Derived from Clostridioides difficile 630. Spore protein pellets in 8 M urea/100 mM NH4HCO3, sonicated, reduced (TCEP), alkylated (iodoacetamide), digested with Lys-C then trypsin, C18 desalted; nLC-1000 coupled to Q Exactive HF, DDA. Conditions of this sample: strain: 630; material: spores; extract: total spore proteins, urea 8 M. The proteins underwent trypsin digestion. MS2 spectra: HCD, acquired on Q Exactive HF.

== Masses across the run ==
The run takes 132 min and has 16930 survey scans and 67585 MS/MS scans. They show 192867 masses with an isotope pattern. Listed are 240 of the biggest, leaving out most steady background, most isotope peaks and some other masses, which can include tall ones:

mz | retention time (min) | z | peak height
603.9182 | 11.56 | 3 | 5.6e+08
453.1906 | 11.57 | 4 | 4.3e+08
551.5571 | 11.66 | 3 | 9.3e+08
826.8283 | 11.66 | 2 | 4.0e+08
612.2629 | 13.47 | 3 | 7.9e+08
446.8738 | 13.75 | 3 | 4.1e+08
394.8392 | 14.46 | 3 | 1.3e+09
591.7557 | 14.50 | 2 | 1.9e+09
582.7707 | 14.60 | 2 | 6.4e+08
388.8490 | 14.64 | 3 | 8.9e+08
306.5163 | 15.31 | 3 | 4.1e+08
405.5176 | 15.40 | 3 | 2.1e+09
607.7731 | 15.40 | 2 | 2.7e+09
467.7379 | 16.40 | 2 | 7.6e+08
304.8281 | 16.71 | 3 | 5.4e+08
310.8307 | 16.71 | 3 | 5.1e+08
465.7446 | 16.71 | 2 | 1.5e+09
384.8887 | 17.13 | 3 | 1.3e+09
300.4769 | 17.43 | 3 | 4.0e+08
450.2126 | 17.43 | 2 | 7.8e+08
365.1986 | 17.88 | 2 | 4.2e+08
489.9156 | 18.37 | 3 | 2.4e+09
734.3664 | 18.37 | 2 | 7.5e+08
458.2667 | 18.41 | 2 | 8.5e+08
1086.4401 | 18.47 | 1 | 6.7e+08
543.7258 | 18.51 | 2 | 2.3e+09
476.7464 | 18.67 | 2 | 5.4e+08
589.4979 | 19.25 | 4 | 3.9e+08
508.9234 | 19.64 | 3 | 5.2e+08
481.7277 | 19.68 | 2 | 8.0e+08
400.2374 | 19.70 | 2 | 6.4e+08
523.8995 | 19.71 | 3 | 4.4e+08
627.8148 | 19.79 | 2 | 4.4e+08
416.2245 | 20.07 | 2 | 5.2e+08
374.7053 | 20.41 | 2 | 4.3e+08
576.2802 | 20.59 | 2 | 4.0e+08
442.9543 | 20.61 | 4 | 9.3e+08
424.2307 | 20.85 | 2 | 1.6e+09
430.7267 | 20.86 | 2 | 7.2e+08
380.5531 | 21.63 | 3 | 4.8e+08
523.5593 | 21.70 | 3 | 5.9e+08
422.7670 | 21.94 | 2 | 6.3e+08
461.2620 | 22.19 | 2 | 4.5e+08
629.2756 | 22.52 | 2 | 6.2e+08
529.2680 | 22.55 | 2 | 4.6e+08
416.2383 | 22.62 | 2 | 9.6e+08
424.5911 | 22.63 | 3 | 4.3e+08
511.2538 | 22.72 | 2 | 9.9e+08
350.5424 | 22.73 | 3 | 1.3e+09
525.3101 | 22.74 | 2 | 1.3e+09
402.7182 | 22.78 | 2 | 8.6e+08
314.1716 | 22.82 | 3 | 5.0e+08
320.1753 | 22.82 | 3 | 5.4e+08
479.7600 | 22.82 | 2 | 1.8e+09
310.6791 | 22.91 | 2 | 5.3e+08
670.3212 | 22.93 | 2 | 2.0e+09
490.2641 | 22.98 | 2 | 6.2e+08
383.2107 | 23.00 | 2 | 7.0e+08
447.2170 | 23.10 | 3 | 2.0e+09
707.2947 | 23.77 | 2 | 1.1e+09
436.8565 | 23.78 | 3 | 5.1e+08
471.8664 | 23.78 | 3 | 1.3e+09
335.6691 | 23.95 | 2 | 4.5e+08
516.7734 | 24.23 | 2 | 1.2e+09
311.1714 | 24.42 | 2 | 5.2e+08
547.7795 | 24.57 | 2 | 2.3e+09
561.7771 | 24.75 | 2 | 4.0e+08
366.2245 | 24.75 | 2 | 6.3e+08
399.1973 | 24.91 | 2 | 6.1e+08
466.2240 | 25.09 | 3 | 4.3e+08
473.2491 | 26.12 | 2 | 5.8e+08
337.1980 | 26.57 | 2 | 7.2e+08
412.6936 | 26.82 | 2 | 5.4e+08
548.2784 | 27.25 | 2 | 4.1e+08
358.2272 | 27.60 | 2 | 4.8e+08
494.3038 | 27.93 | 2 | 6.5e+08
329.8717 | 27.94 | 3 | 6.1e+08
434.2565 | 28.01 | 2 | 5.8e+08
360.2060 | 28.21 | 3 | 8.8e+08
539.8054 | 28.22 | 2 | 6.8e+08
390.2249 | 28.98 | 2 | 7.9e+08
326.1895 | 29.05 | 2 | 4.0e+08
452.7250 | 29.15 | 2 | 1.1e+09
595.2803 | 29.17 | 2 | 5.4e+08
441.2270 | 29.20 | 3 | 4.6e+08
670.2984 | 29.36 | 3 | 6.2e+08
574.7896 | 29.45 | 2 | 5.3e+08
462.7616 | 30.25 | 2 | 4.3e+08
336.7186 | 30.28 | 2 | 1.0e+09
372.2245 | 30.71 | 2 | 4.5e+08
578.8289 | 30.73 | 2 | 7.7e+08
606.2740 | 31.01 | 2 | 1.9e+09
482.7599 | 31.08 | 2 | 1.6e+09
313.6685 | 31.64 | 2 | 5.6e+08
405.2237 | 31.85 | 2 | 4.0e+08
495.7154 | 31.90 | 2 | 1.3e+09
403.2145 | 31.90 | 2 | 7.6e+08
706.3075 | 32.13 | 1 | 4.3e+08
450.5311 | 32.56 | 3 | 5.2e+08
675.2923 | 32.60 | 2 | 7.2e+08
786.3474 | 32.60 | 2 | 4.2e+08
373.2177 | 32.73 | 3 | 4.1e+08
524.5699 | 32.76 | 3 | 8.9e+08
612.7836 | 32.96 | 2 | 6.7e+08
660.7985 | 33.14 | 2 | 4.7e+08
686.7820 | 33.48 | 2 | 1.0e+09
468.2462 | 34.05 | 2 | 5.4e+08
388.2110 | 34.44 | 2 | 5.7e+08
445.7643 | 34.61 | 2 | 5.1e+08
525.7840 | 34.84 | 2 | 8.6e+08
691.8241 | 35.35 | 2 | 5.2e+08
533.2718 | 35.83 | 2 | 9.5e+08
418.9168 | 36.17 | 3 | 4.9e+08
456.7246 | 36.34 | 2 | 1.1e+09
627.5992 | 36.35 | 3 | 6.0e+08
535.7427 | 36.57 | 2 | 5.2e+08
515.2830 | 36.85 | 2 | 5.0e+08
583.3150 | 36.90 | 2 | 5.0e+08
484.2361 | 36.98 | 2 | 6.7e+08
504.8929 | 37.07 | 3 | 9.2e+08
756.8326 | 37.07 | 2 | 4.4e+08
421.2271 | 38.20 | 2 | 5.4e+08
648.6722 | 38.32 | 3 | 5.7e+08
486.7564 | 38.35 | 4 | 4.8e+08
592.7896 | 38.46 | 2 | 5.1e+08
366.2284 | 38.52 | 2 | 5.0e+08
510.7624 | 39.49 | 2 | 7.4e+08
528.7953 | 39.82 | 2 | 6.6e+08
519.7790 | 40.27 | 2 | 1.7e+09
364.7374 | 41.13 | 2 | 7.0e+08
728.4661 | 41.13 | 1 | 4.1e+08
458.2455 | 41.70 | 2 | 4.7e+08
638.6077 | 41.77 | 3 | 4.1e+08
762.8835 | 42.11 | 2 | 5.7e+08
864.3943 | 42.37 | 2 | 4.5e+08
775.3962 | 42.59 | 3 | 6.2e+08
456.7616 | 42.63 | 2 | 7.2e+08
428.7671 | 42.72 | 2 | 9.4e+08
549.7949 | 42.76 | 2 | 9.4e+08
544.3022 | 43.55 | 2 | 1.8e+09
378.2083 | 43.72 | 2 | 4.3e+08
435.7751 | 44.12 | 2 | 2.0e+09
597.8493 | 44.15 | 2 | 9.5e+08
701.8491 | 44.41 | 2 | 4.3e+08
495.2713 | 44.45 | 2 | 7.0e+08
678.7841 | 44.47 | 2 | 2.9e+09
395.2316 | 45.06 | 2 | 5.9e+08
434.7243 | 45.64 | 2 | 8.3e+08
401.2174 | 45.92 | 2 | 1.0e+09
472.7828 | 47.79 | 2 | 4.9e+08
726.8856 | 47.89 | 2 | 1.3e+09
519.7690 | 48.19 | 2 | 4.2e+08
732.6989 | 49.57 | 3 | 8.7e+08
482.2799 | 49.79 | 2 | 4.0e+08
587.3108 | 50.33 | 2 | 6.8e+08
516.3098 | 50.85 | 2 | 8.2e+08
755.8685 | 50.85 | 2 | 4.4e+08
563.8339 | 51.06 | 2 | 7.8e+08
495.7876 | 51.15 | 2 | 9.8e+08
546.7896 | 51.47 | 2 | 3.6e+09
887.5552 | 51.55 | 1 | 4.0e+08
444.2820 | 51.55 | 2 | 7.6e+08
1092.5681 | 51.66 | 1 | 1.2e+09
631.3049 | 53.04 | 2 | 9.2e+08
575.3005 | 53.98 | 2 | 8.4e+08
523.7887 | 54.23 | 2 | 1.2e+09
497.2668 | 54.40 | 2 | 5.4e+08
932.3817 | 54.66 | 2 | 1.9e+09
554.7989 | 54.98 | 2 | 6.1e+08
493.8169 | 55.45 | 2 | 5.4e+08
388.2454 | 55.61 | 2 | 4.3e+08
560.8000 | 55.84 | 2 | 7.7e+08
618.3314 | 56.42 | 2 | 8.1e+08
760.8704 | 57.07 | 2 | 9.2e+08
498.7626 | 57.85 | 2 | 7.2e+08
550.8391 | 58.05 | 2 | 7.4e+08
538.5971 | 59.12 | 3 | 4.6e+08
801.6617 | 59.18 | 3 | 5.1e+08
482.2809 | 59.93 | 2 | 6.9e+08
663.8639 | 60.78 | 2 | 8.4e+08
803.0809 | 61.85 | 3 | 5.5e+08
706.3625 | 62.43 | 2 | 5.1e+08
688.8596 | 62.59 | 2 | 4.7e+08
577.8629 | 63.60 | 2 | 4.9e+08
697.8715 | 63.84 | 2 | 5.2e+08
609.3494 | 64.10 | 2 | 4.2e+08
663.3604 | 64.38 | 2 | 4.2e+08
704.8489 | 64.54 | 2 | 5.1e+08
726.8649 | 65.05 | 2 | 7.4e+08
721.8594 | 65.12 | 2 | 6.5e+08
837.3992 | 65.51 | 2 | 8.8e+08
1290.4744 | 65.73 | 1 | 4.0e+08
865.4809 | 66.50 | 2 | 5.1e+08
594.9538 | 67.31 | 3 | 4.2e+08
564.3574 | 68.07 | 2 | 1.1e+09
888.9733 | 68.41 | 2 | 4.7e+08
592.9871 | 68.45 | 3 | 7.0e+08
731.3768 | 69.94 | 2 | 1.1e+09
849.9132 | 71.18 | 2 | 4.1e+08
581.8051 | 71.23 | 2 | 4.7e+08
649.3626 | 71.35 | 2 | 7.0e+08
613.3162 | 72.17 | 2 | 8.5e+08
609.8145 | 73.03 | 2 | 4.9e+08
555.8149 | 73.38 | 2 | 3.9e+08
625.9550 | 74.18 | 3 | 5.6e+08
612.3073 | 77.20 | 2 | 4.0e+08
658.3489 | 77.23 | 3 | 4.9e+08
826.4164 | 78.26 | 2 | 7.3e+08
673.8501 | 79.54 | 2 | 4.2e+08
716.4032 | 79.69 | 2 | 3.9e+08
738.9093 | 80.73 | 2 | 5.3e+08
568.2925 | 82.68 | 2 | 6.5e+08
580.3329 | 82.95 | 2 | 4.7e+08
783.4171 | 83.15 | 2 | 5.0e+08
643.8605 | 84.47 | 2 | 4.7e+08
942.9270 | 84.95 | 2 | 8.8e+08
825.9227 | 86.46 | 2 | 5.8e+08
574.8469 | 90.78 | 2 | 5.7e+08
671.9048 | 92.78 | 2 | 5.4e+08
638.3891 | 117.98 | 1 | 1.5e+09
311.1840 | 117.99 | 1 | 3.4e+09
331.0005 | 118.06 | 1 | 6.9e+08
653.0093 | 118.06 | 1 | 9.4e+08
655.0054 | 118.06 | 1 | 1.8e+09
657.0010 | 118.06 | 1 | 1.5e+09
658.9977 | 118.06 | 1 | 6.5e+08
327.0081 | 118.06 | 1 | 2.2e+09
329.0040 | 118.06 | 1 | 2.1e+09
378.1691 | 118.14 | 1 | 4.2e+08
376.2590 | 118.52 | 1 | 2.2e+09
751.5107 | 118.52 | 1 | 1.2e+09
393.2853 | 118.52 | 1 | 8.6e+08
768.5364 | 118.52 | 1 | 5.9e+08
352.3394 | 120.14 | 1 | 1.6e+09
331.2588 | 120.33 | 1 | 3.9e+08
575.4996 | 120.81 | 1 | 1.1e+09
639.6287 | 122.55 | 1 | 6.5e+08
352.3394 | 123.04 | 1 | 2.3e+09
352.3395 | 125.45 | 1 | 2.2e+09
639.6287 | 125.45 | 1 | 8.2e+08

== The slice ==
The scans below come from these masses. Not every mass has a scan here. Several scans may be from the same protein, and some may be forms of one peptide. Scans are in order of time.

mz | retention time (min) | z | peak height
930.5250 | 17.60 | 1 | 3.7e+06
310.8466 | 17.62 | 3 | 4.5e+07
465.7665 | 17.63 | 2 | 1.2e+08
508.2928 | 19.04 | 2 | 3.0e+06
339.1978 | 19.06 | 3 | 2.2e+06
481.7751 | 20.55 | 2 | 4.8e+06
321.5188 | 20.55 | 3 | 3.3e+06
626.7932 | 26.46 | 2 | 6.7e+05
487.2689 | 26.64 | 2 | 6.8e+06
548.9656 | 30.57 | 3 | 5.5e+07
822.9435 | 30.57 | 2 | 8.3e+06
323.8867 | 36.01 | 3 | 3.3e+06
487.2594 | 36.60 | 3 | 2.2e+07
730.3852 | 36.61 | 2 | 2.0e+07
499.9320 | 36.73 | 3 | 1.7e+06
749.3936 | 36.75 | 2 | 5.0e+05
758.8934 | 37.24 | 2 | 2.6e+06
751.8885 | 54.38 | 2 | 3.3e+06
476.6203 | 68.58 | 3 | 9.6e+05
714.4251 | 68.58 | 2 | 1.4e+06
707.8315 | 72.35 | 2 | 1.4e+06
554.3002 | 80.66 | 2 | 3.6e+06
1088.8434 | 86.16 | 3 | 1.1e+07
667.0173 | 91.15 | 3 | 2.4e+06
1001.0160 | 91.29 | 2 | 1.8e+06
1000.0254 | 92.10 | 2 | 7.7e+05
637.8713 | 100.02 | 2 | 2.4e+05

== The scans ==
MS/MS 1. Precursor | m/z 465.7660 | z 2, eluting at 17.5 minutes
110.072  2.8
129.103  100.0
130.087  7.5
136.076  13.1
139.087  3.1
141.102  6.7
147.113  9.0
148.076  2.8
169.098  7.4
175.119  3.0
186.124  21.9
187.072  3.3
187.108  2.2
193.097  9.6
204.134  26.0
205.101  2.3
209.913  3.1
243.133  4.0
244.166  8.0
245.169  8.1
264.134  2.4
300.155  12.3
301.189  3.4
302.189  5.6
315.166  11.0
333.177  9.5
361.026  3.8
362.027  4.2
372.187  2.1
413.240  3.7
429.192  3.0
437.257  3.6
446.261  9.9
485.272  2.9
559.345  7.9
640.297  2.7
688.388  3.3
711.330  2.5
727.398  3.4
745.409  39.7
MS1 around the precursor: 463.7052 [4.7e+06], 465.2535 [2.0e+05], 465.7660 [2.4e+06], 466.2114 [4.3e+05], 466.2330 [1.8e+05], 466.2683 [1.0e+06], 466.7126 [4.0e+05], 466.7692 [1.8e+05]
Fragment ions:
y1-H2O 129.103
y7 745.409
y2 204.134
b2 186.124
internal GEI 300.155
y3-H2O 315.166
y4 446.261
y3 333.177
y1 147.113
y5 559.345
y1-NH3 130.087
b2-NH3 169.098
internal EI 243.133
internal GEIL 413.240
y8²⁺ 437.257
b7 727.398
y6 688.388
internal GE 187.072
b5 485.272
y2-NH3 187.108
b4 372.187
Ranked matches:
  GKGEILEGK - almost certain, 99%

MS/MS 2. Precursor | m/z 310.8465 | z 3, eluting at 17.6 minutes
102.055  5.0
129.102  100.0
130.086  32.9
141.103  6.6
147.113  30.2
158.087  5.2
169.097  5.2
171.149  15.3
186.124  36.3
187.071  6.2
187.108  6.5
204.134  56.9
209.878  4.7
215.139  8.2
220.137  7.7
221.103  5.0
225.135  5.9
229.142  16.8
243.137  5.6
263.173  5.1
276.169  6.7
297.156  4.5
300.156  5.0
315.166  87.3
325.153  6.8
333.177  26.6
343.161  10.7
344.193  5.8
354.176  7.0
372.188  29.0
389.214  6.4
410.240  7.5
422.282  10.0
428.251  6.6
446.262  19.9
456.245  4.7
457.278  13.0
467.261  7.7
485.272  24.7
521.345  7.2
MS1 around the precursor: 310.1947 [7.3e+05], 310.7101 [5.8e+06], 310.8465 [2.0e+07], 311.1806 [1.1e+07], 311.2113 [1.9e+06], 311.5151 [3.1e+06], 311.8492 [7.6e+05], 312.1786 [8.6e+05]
The same neutral mass as scan 1, at another charge and at about the same time. Recurring here: that scan's b2, b4, b5, y1, y2, y3 and y4.
Fragment ions:
y1-H2O 129.102
y3-H2O 315.166
y2 204.134
b2 186.124
y1-NH3 130.086
y1 147.113
b4 372.188
y3 333.177
b5 485.272
y4 446.262
a5 457.278
b5-H2O 467.261
b4-H2O 354.176
y4-H2O 428.251
y2-NH3 187.108
internal GE 187.071
b3-H2O 225.135
a4 344.193
b5²⁺ 243.137
y3-H2O²⁺ 158.087
b2-NH3 169.097
internal GEI 300.156
imm(E) 102.055
Ranked matches:
  GKGEILEGK - almost certain, 99%

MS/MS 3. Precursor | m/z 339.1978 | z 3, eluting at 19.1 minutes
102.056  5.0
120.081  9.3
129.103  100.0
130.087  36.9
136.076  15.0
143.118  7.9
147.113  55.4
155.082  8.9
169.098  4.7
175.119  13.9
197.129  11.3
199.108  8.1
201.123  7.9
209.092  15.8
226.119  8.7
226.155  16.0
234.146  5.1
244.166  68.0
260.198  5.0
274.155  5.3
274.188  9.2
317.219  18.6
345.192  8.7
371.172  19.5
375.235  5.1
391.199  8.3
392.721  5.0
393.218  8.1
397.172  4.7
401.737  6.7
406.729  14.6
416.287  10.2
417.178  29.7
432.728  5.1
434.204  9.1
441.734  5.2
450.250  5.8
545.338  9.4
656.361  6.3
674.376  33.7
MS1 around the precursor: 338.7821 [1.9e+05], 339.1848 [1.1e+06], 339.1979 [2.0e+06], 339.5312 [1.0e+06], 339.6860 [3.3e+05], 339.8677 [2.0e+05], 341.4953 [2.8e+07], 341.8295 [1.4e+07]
Fragment ions:
y1-H2O 129.103
y1 147.113
y1-NH3 130.087
y6 674.376
y3 317.219
y4 416.287
y5 545.338
y7-NH3²⁺ 393.218
y7²⁺ 401.737
y6-H2O 656.361
y8-NH3²⁺ 450.250
y2 260.198
imm(E) 102.056
Ranked matches:
  VNKEEVGLK - almost certain, 99%

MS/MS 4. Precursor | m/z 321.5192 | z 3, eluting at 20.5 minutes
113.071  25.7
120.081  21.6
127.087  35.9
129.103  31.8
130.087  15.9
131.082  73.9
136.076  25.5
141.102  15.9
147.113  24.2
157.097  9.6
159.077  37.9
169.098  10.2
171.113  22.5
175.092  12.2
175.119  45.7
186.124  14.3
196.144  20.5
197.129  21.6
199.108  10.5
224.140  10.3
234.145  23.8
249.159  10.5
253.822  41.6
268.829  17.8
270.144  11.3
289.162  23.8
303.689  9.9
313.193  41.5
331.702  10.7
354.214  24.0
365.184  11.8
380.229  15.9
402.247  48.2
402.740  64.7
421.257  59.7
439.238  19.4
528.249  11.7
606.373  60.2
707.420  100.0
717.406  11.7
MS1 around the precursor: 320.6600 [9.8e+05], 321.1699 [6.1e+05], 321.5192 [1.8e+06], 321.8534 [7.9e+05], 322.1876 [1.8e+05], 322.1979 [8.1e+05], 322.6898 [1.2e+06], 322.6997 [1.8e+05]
Fragment ions:
y5 707.420
a2 131.082
y6²⁺ 402.740
y4 606.373
y3 421.257
y1 175.119
b2 159.077
y5²⁺ 354.214
internal PT-CO 171.113
imm(F) 120.081
y6³⁺ 268.829
internal PT 199.108
y4²⁺ 303.689
Ranked matches:
  ASPTK(cam)VFR - highly likely, 90%

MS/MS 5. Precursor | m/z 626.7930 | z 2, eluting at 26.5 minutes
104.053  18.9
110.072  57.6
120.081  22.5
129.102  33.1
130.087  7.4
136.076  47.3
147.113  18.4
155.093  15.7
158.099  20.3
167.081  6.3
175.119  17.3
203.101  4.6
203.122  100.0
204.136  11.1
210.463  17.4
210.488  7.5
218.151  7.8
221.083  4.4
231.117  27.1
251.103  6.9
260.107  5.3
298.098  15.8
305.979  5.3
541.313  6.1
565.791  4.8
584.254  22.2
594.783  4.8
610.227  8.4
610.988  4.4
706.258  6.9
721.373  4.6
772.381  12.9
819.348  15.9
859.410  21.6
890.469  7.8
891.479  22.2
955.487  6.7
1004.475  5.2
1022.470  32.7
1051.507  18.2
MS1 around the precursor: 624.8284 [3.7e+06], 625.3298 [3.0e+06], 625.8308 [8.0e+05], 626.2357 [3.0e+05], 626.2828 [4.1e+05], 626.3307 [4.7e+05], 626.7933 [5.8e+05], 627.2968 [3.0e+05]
Fragment ions:
a2 203.122
imm(H) 110.072
imm(Y) 136.076
y1-H2O 129.102
y9 1022.470
b2 231.117
y8 859.410
imm(M) 104.053
y1 147.113
y7 772.381
y2 204.136
y1-NH3 130.087
internal YS 251.103
y5 541.313
y9-H2O 1004.475
Ranked matches:
  MVYSC(cam)ASHIGK - almost certain, 99%

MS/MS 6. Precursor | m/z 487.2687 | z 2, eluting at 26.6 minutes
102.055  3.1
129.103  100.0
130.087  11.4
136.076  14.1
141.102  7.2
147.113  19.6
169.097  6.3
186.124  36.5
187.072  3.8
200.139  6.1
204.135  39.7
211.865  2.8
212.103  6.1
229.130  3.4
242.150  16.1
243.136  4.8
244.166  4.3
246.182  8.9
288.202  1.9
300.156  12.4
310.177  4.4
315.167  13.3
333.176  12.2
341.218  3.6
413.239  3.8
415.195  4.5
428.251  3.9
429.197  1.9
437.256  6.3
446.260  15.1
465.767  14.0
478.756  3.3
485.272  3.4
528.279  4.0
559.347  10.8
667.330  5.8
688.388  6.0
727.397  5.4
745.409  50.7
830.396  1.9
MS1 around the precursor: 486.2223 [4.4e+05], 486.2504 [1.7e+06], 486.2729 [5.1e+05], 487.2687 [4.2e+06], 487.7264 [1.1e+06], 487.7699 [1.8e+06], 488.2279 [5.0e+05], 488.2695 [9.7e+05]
Relative to scan 2, the neutral mass is about 43.01 Da heavier. Recurring here: that scan's y1, y2, y3 and y4. Moved by the same mass: that scan's b2 to 229.130, b4 to 415.195, b5 to 528.279.
Fragment ions:
y1-H2O 129.103
y7 745.409
y2 204.135
y2-H2O 186.124
y1 147.113
y4 446.260
y3-H2O 315.167
internal GEI 300.156
y3 333.176
y1-NH3 130.087
y5 559.347
y8²⁺ 437.256
b2-NH3 212.103
y6 688.388
y7-H2O 727.397
internal EI 243.136
b4 415.195
b5 528.279
y4-H2O 428.251
internal GE 187.072
internal GEIL 413.239
b2 229.130
p-NH3²⁺ 478.756
imm(E) 102.055
Ranked matches:
  (carb)-GKGEILEGK - highly likely, 90%

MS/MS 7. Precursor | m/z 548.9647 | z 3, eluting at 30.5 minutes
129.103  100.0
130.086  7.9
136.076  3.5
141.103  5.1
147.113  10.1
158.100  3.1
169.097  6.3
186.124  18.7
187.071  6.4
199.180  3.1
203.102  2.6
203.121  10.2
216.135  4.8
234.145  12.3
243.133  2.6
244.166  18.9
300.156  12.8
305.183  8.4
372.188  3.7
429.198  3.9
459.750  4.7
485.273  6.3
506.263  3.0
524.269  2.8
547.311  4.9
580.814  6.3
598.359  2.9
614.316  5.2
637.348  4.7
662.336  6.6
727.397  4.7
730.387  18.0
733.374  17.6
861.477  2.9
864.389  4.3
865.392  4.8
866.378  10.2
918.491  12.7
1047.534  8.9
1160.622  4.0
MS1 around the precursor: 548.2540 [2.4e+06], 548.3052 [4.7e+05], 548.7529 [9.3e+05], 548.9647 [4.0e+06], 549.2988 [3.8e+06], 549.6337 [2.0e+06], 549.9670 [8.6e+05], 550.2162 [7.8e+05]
Relative to scan 2, this peptide measures about 714.35 Da heavier. Recurring here: scan 2's b2, b4, b5 and y1. Shifted by that mass: that scan's y2 to 918.491 (y9 here), y3 to 1047.534 (y10 here), y4 to 1160.622 (y11 here).
Fragment ions:
y1-H2O 129.103
b2 186.124
y14²⁺ 730.387
y7 733.374
internal GEI 300.156
y9 918.491
y2 234.145
y1 147.113
y10 1047.534
y3 305.183
y1-NH3 130.086
y6 662.336
internal GE 187.071
y11²⁺ 580.814
b2-NH3 169.097
b5 485.273
b12²⁺ 614.316
y5 547.311
y2-H2O 216.135
y12²⁺ 637.348
y9²⁺ 459.750
b7 727.397
y11 1160.622
internal ADEI 429.198
b4 372.188
y8 861.477
b6 598.359
y10²⁺ 524.269
internal EI 243.133
Ranked matches:
  GKGEILEGKADEIASK - almost certain, 99%

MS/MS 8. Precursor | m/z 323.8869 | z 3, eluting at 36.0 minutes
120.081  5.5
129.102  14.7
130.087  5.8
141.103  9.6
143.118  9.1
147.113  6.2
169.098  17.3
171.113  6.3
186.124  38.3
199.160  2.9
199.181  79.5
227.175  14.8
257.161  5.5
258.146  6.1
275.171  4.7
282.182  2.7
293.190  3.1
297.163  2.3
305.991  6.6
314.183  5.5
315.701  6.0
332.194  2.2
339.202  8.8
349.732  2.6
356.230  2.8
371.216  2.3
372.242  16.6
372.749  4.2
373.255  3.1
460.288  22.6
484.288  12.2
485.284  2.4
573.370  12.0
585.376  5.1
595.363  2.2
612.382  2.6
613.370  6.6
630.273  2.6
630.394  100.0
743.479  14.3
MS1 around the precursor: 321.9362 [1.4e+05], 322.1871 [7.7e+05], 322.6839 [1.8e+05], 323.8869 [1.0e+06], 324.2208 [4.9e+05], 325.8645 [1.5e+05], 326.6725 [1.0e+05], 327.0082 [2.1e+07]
Fragment ions:
y5 630.394
a2 199.181
y3 460.288
y6²⁺ 372.242
b2 227.175
y1-H2O 129.102
y6 743.479
internal GLK(cam)Q 484.288
y4 573.370
internal IG-CO 143.118
y5-NH3 613.370
internal IG 171.113
y1 147.113
y2-NH3 258.146
y5²⁺ 315.701
y1-NH3 130.087
internal K(cam)Q 314.183
y2-H2O 257.161
y2 275.171
internal GLK(cam) 356.230
Ranked matches:
  IIIGLK(cam)QK - more likely than not, 75%

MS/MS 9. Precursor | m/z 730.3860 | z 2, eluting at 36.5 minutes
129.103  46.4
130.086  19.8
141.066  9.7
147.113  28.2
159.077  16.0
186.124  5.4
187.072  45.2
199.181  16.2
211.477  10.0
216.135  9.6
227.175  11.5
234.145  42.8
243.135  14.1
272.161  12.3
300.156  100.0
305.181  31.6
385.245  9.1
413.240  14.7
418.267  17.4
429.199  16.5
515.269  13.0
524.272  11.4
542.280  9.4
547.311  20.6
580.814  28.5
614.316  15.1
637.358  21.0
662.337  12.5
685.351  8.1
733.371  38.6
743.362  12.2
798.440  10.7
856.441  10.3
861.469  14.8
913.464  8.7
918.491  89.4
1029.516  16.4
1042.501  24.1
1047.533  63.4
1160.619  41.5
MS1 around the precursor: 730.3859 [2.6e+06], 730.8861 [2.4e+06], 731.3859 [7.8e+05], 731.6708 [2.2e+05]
Relative to scan 7, the neutral mass is about 185.11 Da lighter. Shared peaks include that scan's y7, y8, y9, y10, y10²⁺, y11, y11²⁺ and y12²⁺. Moved by the same mass: that scan's b4 to 187.072 (b2 here), b5 to 300.156 (b3 here), b6 to 413.240 (b4 here), b7 to 542.280 (b5 here).
Fragment ions:
b3 300.156
y9 918.491
y10 1047.533
y1-H2O 129.103
b2 187.072
y2 234.145
y11 1160.619
y7 733.371
y3 305.181
y11²⁺ 580.814
y1 147.113
b10 1042.501
y12²⁺ 637.358
y5 547.311
y1-NH3 130.086
y4 418.267
internal ADEI 429.199
y10-H2O 1029.516
internal IL-CO 199.181
a2 159.077
y8 861.469
b4 413.240
internal EI 243.135
y10-H2O²⁺ 515.269
y6 662.337
a3 272.161
internal IL 227.175
y10²⁺ 524.272
b8 798.440
y2-H2O 216.135
b5 542.280
a4 385.245
b9 913.464
internal GK 186.124
Ranked matches:
  GEILEGKADEIASK - almost certain, 99%

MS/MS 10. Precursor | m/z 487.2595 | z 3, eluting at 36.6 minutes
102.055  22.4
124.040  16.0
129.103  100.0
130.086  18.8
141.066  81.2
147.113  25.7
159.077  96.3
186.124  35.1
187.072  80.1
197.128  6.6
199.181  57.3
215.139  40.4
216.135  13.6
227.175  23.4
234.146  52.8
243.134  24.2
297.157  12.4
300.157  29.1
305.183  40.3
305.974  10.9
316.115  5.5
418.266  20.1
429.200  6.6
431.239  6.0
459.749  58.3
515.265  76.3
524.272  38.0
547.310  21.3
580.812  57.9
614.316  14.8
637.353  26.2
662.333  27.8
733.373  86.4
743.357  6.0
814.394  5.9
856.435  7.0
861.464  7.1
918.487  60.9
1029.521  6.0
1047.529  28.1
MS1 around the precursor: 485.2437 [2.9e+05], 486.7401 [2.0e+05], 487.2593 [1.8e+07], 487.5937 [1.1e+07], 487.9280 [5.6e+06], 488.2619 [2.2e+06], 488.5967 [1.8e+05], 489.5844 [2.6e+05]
The same neutral mass as scan 9, at another charge and at about the same time. Shared peaks include scan 9's y6, y7, y8, y9, y10, y10²⁺, y11²⁺ and y12²⁺.
Fragment ions:
y1-H2O 129.103
a2 159.077
y7 733.373
b2 187.072
y10-H2O²⁺ 515.265
y9 918.487
y9²⁺ 459.749
y11²⁺ 580.812
internal IL-CO 199.181
y2 234.146
internal EI-CO 215.139
y3 305.183
y10²⁺ 524.272
internal GK 186.124
b3 300.157
y10 1047.529
y6 662.333
y12²⁺ 637.353
y1 147.113
internal EI 243.134
internal IL 227.175
imm(E) 102.055
y5 547.310
y4 418.266
y1-NH3 130.086
y2-H2O 216.135
y8 861.464
internal ADEI 429.200
y10-H2O 1029.521
y8²⁺ 431.239
internal ADE 316.115
Ranked matches:
  GEILEGKADEIASK - almost certain, 99%

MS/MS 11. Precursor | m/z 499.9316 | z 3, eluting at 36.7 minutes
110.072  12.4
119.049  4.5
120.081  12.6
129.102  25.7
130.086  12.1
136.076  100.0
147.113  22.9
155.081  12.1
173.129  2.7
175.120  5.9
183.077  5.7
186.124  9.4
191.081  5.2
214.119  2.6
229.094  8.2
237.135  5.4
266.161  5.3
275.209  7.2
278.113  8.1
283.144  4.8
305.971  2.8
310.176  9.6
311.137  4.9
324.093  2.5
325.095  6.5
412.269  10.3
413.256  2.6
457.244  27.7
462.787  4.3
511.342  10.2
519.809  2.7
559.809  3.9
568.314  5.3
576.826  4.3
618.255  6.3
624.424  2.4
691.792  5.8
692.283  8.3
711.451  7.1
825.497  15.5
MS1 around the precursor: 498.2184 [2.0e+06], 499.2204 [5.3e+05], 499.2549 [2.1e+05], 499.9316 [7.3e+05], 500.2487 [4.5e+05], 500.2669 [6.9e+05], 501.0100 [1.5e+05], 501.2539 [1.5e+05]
Fragment ions:
imm(Y) 136.076
y1-H2O 129.102
y1 147.113
y7 825.497
imm(H) 110.072
a2 155.081
y1-NH3 130.086
y3 412.269
y4 511.342
internal NV-CO 186.124
internal NN 229.094
internal YN 278.113
y2 275.209
y6 711.451
b2 183.077
internal VH 237.135
y10-NH3²⁺ 568.314
internal HK 266.161
y8²⁺ 462.787
y10²⁺ 576.826
y9²⁺ 519.809
y7²⁺ 413.256
internal NV 214.119
y5 624.424
Ranked matches:
  (pyro)-QAYNNVNSIVHKK - almost certain, 99%

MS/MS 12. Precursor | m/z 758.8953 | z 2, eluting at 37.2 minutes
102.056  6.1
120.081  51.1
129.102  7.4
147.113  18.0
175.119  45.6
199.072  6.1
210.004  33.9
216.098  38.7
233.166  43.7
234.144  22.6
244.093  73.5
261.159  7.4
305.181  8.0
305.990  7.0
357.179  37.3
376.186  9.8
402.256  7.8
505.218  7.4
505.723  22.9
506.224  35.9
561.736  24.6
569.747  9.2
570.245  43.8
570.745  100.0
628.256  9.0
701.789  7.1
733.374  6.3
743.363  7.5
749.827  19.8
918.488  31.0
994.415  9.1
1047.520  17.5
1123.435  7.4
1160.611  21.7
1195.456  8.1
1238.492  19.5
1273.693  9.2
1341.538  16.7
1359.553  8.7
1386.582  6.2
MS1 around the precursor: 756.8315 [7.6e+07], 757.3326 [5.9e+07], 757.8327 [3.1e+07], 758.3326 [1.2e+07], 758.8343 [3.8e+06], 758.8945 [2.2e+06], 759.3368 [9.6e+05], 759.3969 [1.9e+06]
Relative to scan 9, this peptide measures about 57.02 Da heavier. Recurring here: scan 9's y1, y2, y3, y7, y9, y10 and y11. Shifted by that mass: that scan's b2 to 244.093, b3 to 357.179.
Fragment ions:
b2 244.093
a2 216.098
b3 357.179
y9 918.488
y2 234.144
y11 1160.611
y1 147.113
y10 1047.520
y12 1273.693
y3 305.181
y1-H2O 129.102
y7 733.374
imm(E) 102.056
Ranked matches:
  (cam)-GEILEGKADEIASK - about even, 60%
  GE(cam)ILEGKADEIASK - less likely, 10%

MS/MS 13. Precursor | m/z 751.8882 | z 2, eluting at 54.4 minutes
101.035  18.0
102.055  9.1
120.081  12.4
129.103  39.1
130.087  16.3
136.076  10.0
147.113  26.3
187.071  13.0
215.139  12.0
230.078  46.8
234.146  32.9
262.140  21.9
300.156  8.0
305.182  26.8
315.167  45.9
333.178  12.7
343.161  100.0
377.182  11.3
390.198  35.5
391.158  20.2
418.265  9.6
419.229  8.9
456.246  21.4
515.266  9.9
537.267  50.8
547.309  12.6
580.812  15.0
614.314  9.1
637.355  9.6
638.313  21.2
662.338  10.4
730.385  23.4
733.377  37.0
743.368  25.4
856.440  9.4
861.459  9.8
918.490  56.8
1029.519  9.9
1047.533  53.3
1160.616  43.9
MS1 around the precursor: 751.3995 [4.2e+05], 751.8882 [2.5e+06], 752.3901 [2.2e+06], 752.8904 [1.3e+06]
Against scan 9, the neutral mass is about 43.00 Da heavier. Recurring here: that scan's y5, y6, y7, y9, y10, y11, y11²⁺ and y12²⁺. Moved by the same mass: that scan's b2 to 230.078, b3 to 343.161, b4 to 456.246.
Fragment ions:
b3 343.161
y9 918.490
y10 1047.533
b2 230.078
a3 315.167
y11 1160.616
y1-H2O 129.103
y7 733.377
y2 234.146
y3 305.182
y1 147.113
b4 456.246
b1 101.035
y1-NH3 130.087
y11²⁺ 580.812
internal EG 187.071
y5 547.309
y6 662.338
y10-H2O 1029.519
y10-H2O²⁺ 515.266
y12²⁺ 637.355
y4 418.265
imm(E) 102.055
internal LEG 300.156
Ranked matches:
  (carb)-GEILEGKADEIASK - highly likely, 90%

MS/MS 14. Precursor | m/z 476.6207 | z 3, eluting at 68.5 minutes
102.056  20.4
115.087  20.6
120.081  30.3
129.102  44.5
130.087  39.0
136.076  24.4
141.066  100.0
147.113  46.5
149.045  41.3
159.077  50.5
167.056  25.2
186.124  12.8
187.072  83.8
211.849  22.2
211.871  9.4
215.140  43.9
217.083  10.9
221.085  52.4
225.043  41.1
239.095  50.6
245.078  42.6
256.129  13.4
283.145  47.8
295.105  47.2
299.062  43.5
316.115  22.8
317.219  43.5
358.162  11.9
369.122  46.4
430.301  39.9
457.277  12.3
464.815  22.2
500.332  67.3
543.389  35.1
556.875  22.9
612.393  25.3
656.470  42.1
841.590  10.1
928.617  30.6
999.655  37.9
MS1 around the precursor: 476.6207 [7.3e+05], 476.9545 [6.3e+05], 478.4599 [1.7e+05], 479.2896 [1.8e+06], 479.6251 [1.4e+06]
Fragment ions:
b2 187.072
y9²⁺ 500.332
a2 159.077
y1 147.113
y1-H2O 129.102
y3 317.219
internal DE 245.078
y6 656.470
y4 430.301
y1-NH3 130.087
y9 999.655
y5 543.389
y8 928.617
y11-H2O²⁺ 612.393
y10²⁺ 556.875
b3 316.115
y8²⁺ 464.815
imm(E) 102.056
internal IASK(cam) 457.277
internal DEI 358.162
internal DE-CO 217.083
y7 841.590
Ranked matches:
  ADEIASK(cam)IIIGLK - highly likely, 90%

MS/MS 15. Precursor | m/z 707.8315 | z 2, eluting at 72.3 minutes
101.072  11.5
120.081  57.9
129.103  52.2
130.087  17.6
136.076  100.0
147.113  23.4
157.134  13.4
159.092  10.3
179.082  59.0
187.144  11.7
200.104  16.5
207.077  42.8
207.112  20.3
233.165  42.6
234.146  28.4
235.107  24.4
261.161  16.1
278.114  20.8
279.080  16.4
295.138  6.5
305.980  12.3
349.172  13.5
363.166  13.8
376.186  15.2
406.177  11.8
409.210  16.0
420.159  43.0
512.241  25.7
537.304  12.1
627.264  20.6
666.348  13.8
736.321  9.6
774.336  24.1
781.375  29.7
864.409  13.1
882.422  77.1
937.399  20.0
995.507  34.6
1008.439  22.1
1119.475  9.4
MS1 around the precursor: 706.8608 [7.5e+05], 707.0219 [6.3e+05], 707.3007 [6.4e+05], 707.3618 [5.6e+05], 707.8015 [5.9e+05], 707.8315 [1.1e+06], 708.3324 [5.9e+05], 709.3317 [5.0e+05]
Fragment ions:
imm(Y) 136.076
y7 882.422
imm(F) 120.081
y1-H2O 129.103
b3 420.159
y8 995.507
y6 781.375
y1 147.113
y1-NH3 130.087
a2 279.080
y3 409.210
y5 666.348
y7-H2O 864.409
y4 537.304
Ranked matches:
  C(pyrocam)YLLTDEKFDK - more likely than not, 70%

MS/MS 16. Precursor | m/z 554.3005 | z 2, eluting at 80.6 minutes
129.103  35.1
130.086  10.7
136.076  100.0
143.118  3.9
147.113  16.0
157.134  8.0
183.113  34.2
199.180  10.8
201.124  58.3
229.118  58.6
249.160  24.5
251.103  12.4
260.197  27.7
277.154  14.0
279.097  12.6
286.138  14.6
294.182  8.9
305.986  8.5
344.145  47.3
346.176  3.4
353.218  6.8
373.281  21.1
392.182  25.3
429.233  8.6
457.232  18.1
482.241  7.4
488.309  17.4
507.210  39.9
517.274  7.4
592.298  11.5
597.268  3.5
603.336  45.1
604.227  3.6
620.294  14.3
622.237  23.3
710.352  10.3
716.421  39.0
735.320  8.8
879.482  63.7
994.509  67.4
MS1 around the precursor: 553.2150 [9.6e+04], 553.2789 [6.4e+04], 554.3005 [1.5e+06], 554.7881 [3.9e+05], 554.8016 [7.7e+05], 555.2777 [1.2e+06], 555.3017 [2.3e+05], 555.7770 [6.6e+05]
Fragment ions:
imm(Y) 136.076
y8 994.509
y7 879.482
b2 229.118
a2 201.124
internal IDD 344.145
y5 603.336
internal DYID 507.210
y6 716.421
y1-H2O 129.103
y2 260.197
b3 392.182
internal YI-CO 249.160
y3 373.281
internal IDDI 457.232
y4 488.309
y1 147.113
b5 620.294
internal YI 277.154
internal DY 279.097
internal DY-CO 251.103
a5 592.298
y1-NH3 130.086
b6 735.320
Ranked matches:
  IDYIDDILK - almost certain, 99%

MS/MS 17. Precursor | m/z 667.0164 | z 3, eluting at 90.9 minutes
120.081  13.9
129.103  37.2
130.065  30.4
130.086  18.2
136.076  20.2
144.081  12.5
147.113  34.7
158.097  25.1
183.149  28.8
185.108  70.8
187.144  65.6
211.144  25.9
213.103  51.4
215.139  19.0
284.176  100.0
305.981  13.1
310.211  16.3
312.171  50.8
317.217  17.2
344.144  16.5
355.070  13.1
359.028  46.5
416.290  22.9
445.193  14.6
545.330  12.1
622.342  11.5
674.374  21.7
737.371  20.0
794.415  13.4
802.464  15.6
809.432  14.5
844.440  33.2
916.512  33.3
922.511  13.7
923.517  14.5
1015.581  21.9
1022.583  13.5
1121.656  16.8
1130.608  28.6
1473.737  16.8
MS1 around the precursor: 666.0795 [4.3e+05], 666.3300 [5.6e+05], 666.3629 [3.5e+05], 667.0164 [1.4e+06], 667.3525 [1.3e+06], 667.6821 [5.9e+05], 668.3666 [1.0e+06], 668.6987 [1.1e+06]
Relative to scan 3, this peptide measures about 983.46 Da heavier. Shared peaks include that scan's y1, y3, y4, y5 and y6.
Fragment ions:
a2 284.176
internal TI-CO 187.144
b2 312.171
y1-H2O 129.103
y1 147.113
y8 916.512
y15²⁺ 844.440
y10 1130.608
y4 416.290
y9 1015.581
y6 674.374
y13²⁺ 737.371
internal TI 215.139
y1-NH3 130.086
y3 317.217
y13 1473.737
internal IDD 344.144
y7 802.464
internal TIDD 445.193
y5 545.330
y11²⁺ 622.342
Ranked matches:
  (+26)-VWTIDDLDVNKEEVGLK - more likely than not, 80%

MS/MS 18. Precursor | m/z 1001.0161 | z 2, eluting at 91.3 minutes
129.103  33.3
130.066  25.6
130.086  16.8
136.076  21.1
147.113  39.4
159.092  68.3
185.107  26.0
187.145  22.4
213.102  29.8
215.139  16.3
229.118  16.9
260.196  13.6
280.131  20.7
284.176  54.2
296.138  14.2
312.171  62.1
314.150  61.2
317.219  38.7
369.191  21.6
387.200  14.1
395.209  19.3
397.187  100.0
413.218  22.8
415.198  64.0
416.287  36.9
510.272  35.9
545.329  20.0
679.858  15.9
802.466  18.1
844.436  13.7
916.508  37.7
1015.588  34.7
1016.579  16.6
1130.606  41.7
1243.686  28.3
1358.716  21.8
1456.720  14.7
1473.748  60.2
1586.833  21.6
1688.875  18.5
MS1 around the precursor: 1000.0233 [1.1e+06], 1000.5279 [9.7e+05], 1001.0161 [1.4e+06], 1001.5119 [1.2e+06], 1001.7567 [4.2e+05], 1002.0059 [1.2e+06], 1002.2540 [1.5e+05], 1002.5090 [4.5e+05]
Against scan 3, this peptide measures about 985.45 Da heavier. Recurring here: scan 3's y1, y2, y3, y4 and y5.
Fragment ions:
b3-H2O 397.187
imm(W) 159.092
b3 415.198
b2 314.150
y13 1473.748
y10 1130.606
y1 147.113
y3 317.219
y8 916.508
y4 416.287
b4-H2O 510.272
y9 1015.588
y1-H2O 129.103
y11 1243.686
internal TI-CO 187.145
y12 1358.716
y14 1586.833
y5 545.329
y7 802.466
internal ID 229.118
y1-NH3 130.086
internal TI 215.139
y12²⁺ 679.858
b2-H2O 296.138
a3 387.200
y15²⁺ 844.436
y2 260.196
Ranked matches:
  (fo)-VWTIDDLDVNKEEVGLK - highly likely, 90%

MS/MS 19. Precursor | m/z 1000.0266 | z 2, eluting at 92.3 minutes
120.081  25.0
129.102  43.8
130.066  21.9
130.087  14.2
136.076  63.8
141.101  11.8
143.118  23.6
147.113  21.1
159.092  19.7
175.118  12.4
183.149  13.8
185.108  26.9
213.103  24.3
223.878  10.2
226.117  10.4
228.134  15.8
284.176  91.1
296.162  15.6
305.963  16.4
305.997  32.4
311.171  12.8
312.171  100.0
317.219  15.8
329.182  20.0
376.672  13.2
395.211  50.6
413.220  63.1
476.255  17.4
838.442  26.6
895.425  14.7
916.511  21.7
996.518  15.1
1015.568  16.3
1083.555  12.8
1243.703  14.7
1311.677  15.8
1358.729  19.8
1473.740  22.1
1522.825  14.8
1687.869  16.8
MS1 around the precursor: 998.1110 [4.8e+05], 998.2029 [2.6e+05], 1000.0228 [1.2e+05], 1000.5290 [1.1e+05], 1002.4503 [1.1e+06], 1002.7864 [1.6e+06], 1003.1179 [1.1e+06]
Against scan 18, this peptide measures about 1.98 Da lighter. The peaks in common include scan 18's y1, y3, y8, y9, y11, y12 and y13. Moved by the same mass: scan 18's b2 to 312.171, b3 to 413.220.
Fragment ions:
b2 312.171
a2 284.176
b3 413.220
b3-H2O 395.211
y1-H2O 129.102
y13 1473.740
y8 916.511
y1 147.113
y12 1358.729
imm(W) 159.092
y15 1687.869
y9 1015.568
y3 317.219
y11 1243.703
y1-NH3 130.087
b9 1083.555
Ranked matches:
  (+26)-VWTIDDLDVNKEEVGLK - more likely than not, 80%

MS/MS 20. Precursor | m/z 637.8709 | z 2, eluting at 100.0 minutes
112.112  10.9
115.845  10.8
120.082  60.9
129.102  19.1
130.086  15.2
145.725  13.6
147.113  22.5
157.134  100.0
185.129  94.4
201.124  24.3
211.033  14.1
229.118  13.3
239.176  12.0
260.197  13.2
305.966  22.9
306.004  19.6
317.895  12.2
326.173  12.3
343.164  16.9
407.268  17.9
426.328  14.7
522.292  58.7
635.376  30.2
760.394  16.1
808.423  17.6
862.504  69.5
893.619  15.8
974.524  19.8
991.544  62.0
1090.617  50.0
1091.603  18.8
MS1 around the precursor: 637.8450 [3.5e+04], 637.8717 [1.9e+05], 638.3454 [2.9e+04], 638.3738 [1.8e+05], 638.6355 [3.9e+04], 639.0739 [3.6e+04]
Fragment ions:
a2 157.134
b2 185.129
y7 862.504
y8 991.544
imm(F) 120.082
y4 522.292
y9 1090.617
y5 635.376
internal VE-CO 201.124
y1 147.113
y8-NH3 974.524
y1-H2O 129.102
y3 407.268
internal VEN 343.164
y1-NH3 130.086
internal VE 229.118
y2 260.197
Ranked matches:
  LAVENIIDFLK - almost certain, 99%

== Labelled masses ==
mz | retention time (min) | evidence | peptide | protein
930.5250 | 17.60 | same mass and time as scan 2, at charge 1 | GKGEILEGK | etfB1
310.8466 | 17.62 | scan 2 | GKGEILEGK | etfB1
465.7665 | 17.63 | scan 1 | GKGEILEGK | etfB1
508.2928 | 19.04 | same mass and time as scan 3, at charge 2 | VNKEEVGLK | etfB1
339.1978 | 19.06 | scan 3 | VNKEEVGLK | etfB1
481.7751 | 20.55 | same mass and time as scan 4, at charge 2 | ASPTK(cam)VFR | etfB1
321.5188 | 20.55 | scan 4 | ASPTK(cam)VFR | etfB1
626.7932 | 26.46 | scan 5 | MVYSC(cam)ASHIGK | stp
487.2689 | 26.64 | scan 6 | (carb)-GKGEILEGK | etfB1
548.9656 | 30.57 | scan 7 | GKGEILEGKADEIASK | etfB1
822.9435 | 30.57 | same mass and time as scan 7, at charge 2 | GKGEILEGKADEIASK | etfB1
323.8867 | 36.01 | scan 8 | IIIGLK(cam)QK (uncertain) | etfB1, if the peptide is right
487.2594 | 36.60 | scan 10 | GEILEGKADEIASK | etfB1
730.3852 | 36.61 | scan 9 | GEILEGKADEIASK | etfB1
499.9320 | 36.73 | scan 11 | (pyro)-QAYNNVNSIVHKK | stp
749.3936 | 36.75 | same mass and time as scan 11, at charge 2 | (pyro)-QAYNNVNSIVHKK | stp
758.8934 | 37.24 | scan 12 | (cam)-GEILEGKADEIASK (uncertain) | etfB1, if the peptide is right
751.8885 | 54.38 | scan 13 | (carb)-GEILEGKADEIASK | etfB1
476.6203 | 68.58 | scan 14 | ADEIASK(cam)IIIGLK | etfB1
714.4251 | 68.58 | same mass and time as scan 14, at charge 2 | ADEIASK(cam)IIIGLK | etfB1
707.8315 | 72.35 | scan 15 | C(pyrocam)YLLTDEKFDK (uncertain) | stp, if the peptide is right
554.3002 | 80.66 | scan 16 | IDYIDDILK | stp
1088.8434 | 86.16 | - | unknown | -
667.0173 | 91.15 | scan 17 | (+26)-VWTIDDLDVNKEEVGLK (uncertain) | etfB1, if the peptide is right
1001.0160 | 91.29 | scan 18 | (fo)-VWTIDDLDVNKEEVGLK | etfB1
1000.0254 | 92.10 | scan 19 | (+26)-VWTIDDLDVNKEEVGLK (uncertain) | etfB1, if the peptide is right
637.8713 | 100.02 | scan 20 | LAVENIIDFLK | stp

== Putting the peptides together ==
- Scans 1, 2, 3, 4, 6, 7, 9, 10, 13, 14 and 18: 7 peptides of Electron transfer flavoprotein small subunit (etfB1, Q188I4). These scans cover residues 203-227 and 235-256 of its 261 residues. Scans 8, 12, 17 and 19 may belong here too.
- Scans 5, 11, 16 and 20: 4 peptides of Phosphatase, 2C family (stp, Q182R8). These scans cover residues 1-11, 53-63 and 74-95 of its 250 residues. Scan 15 may belong here too.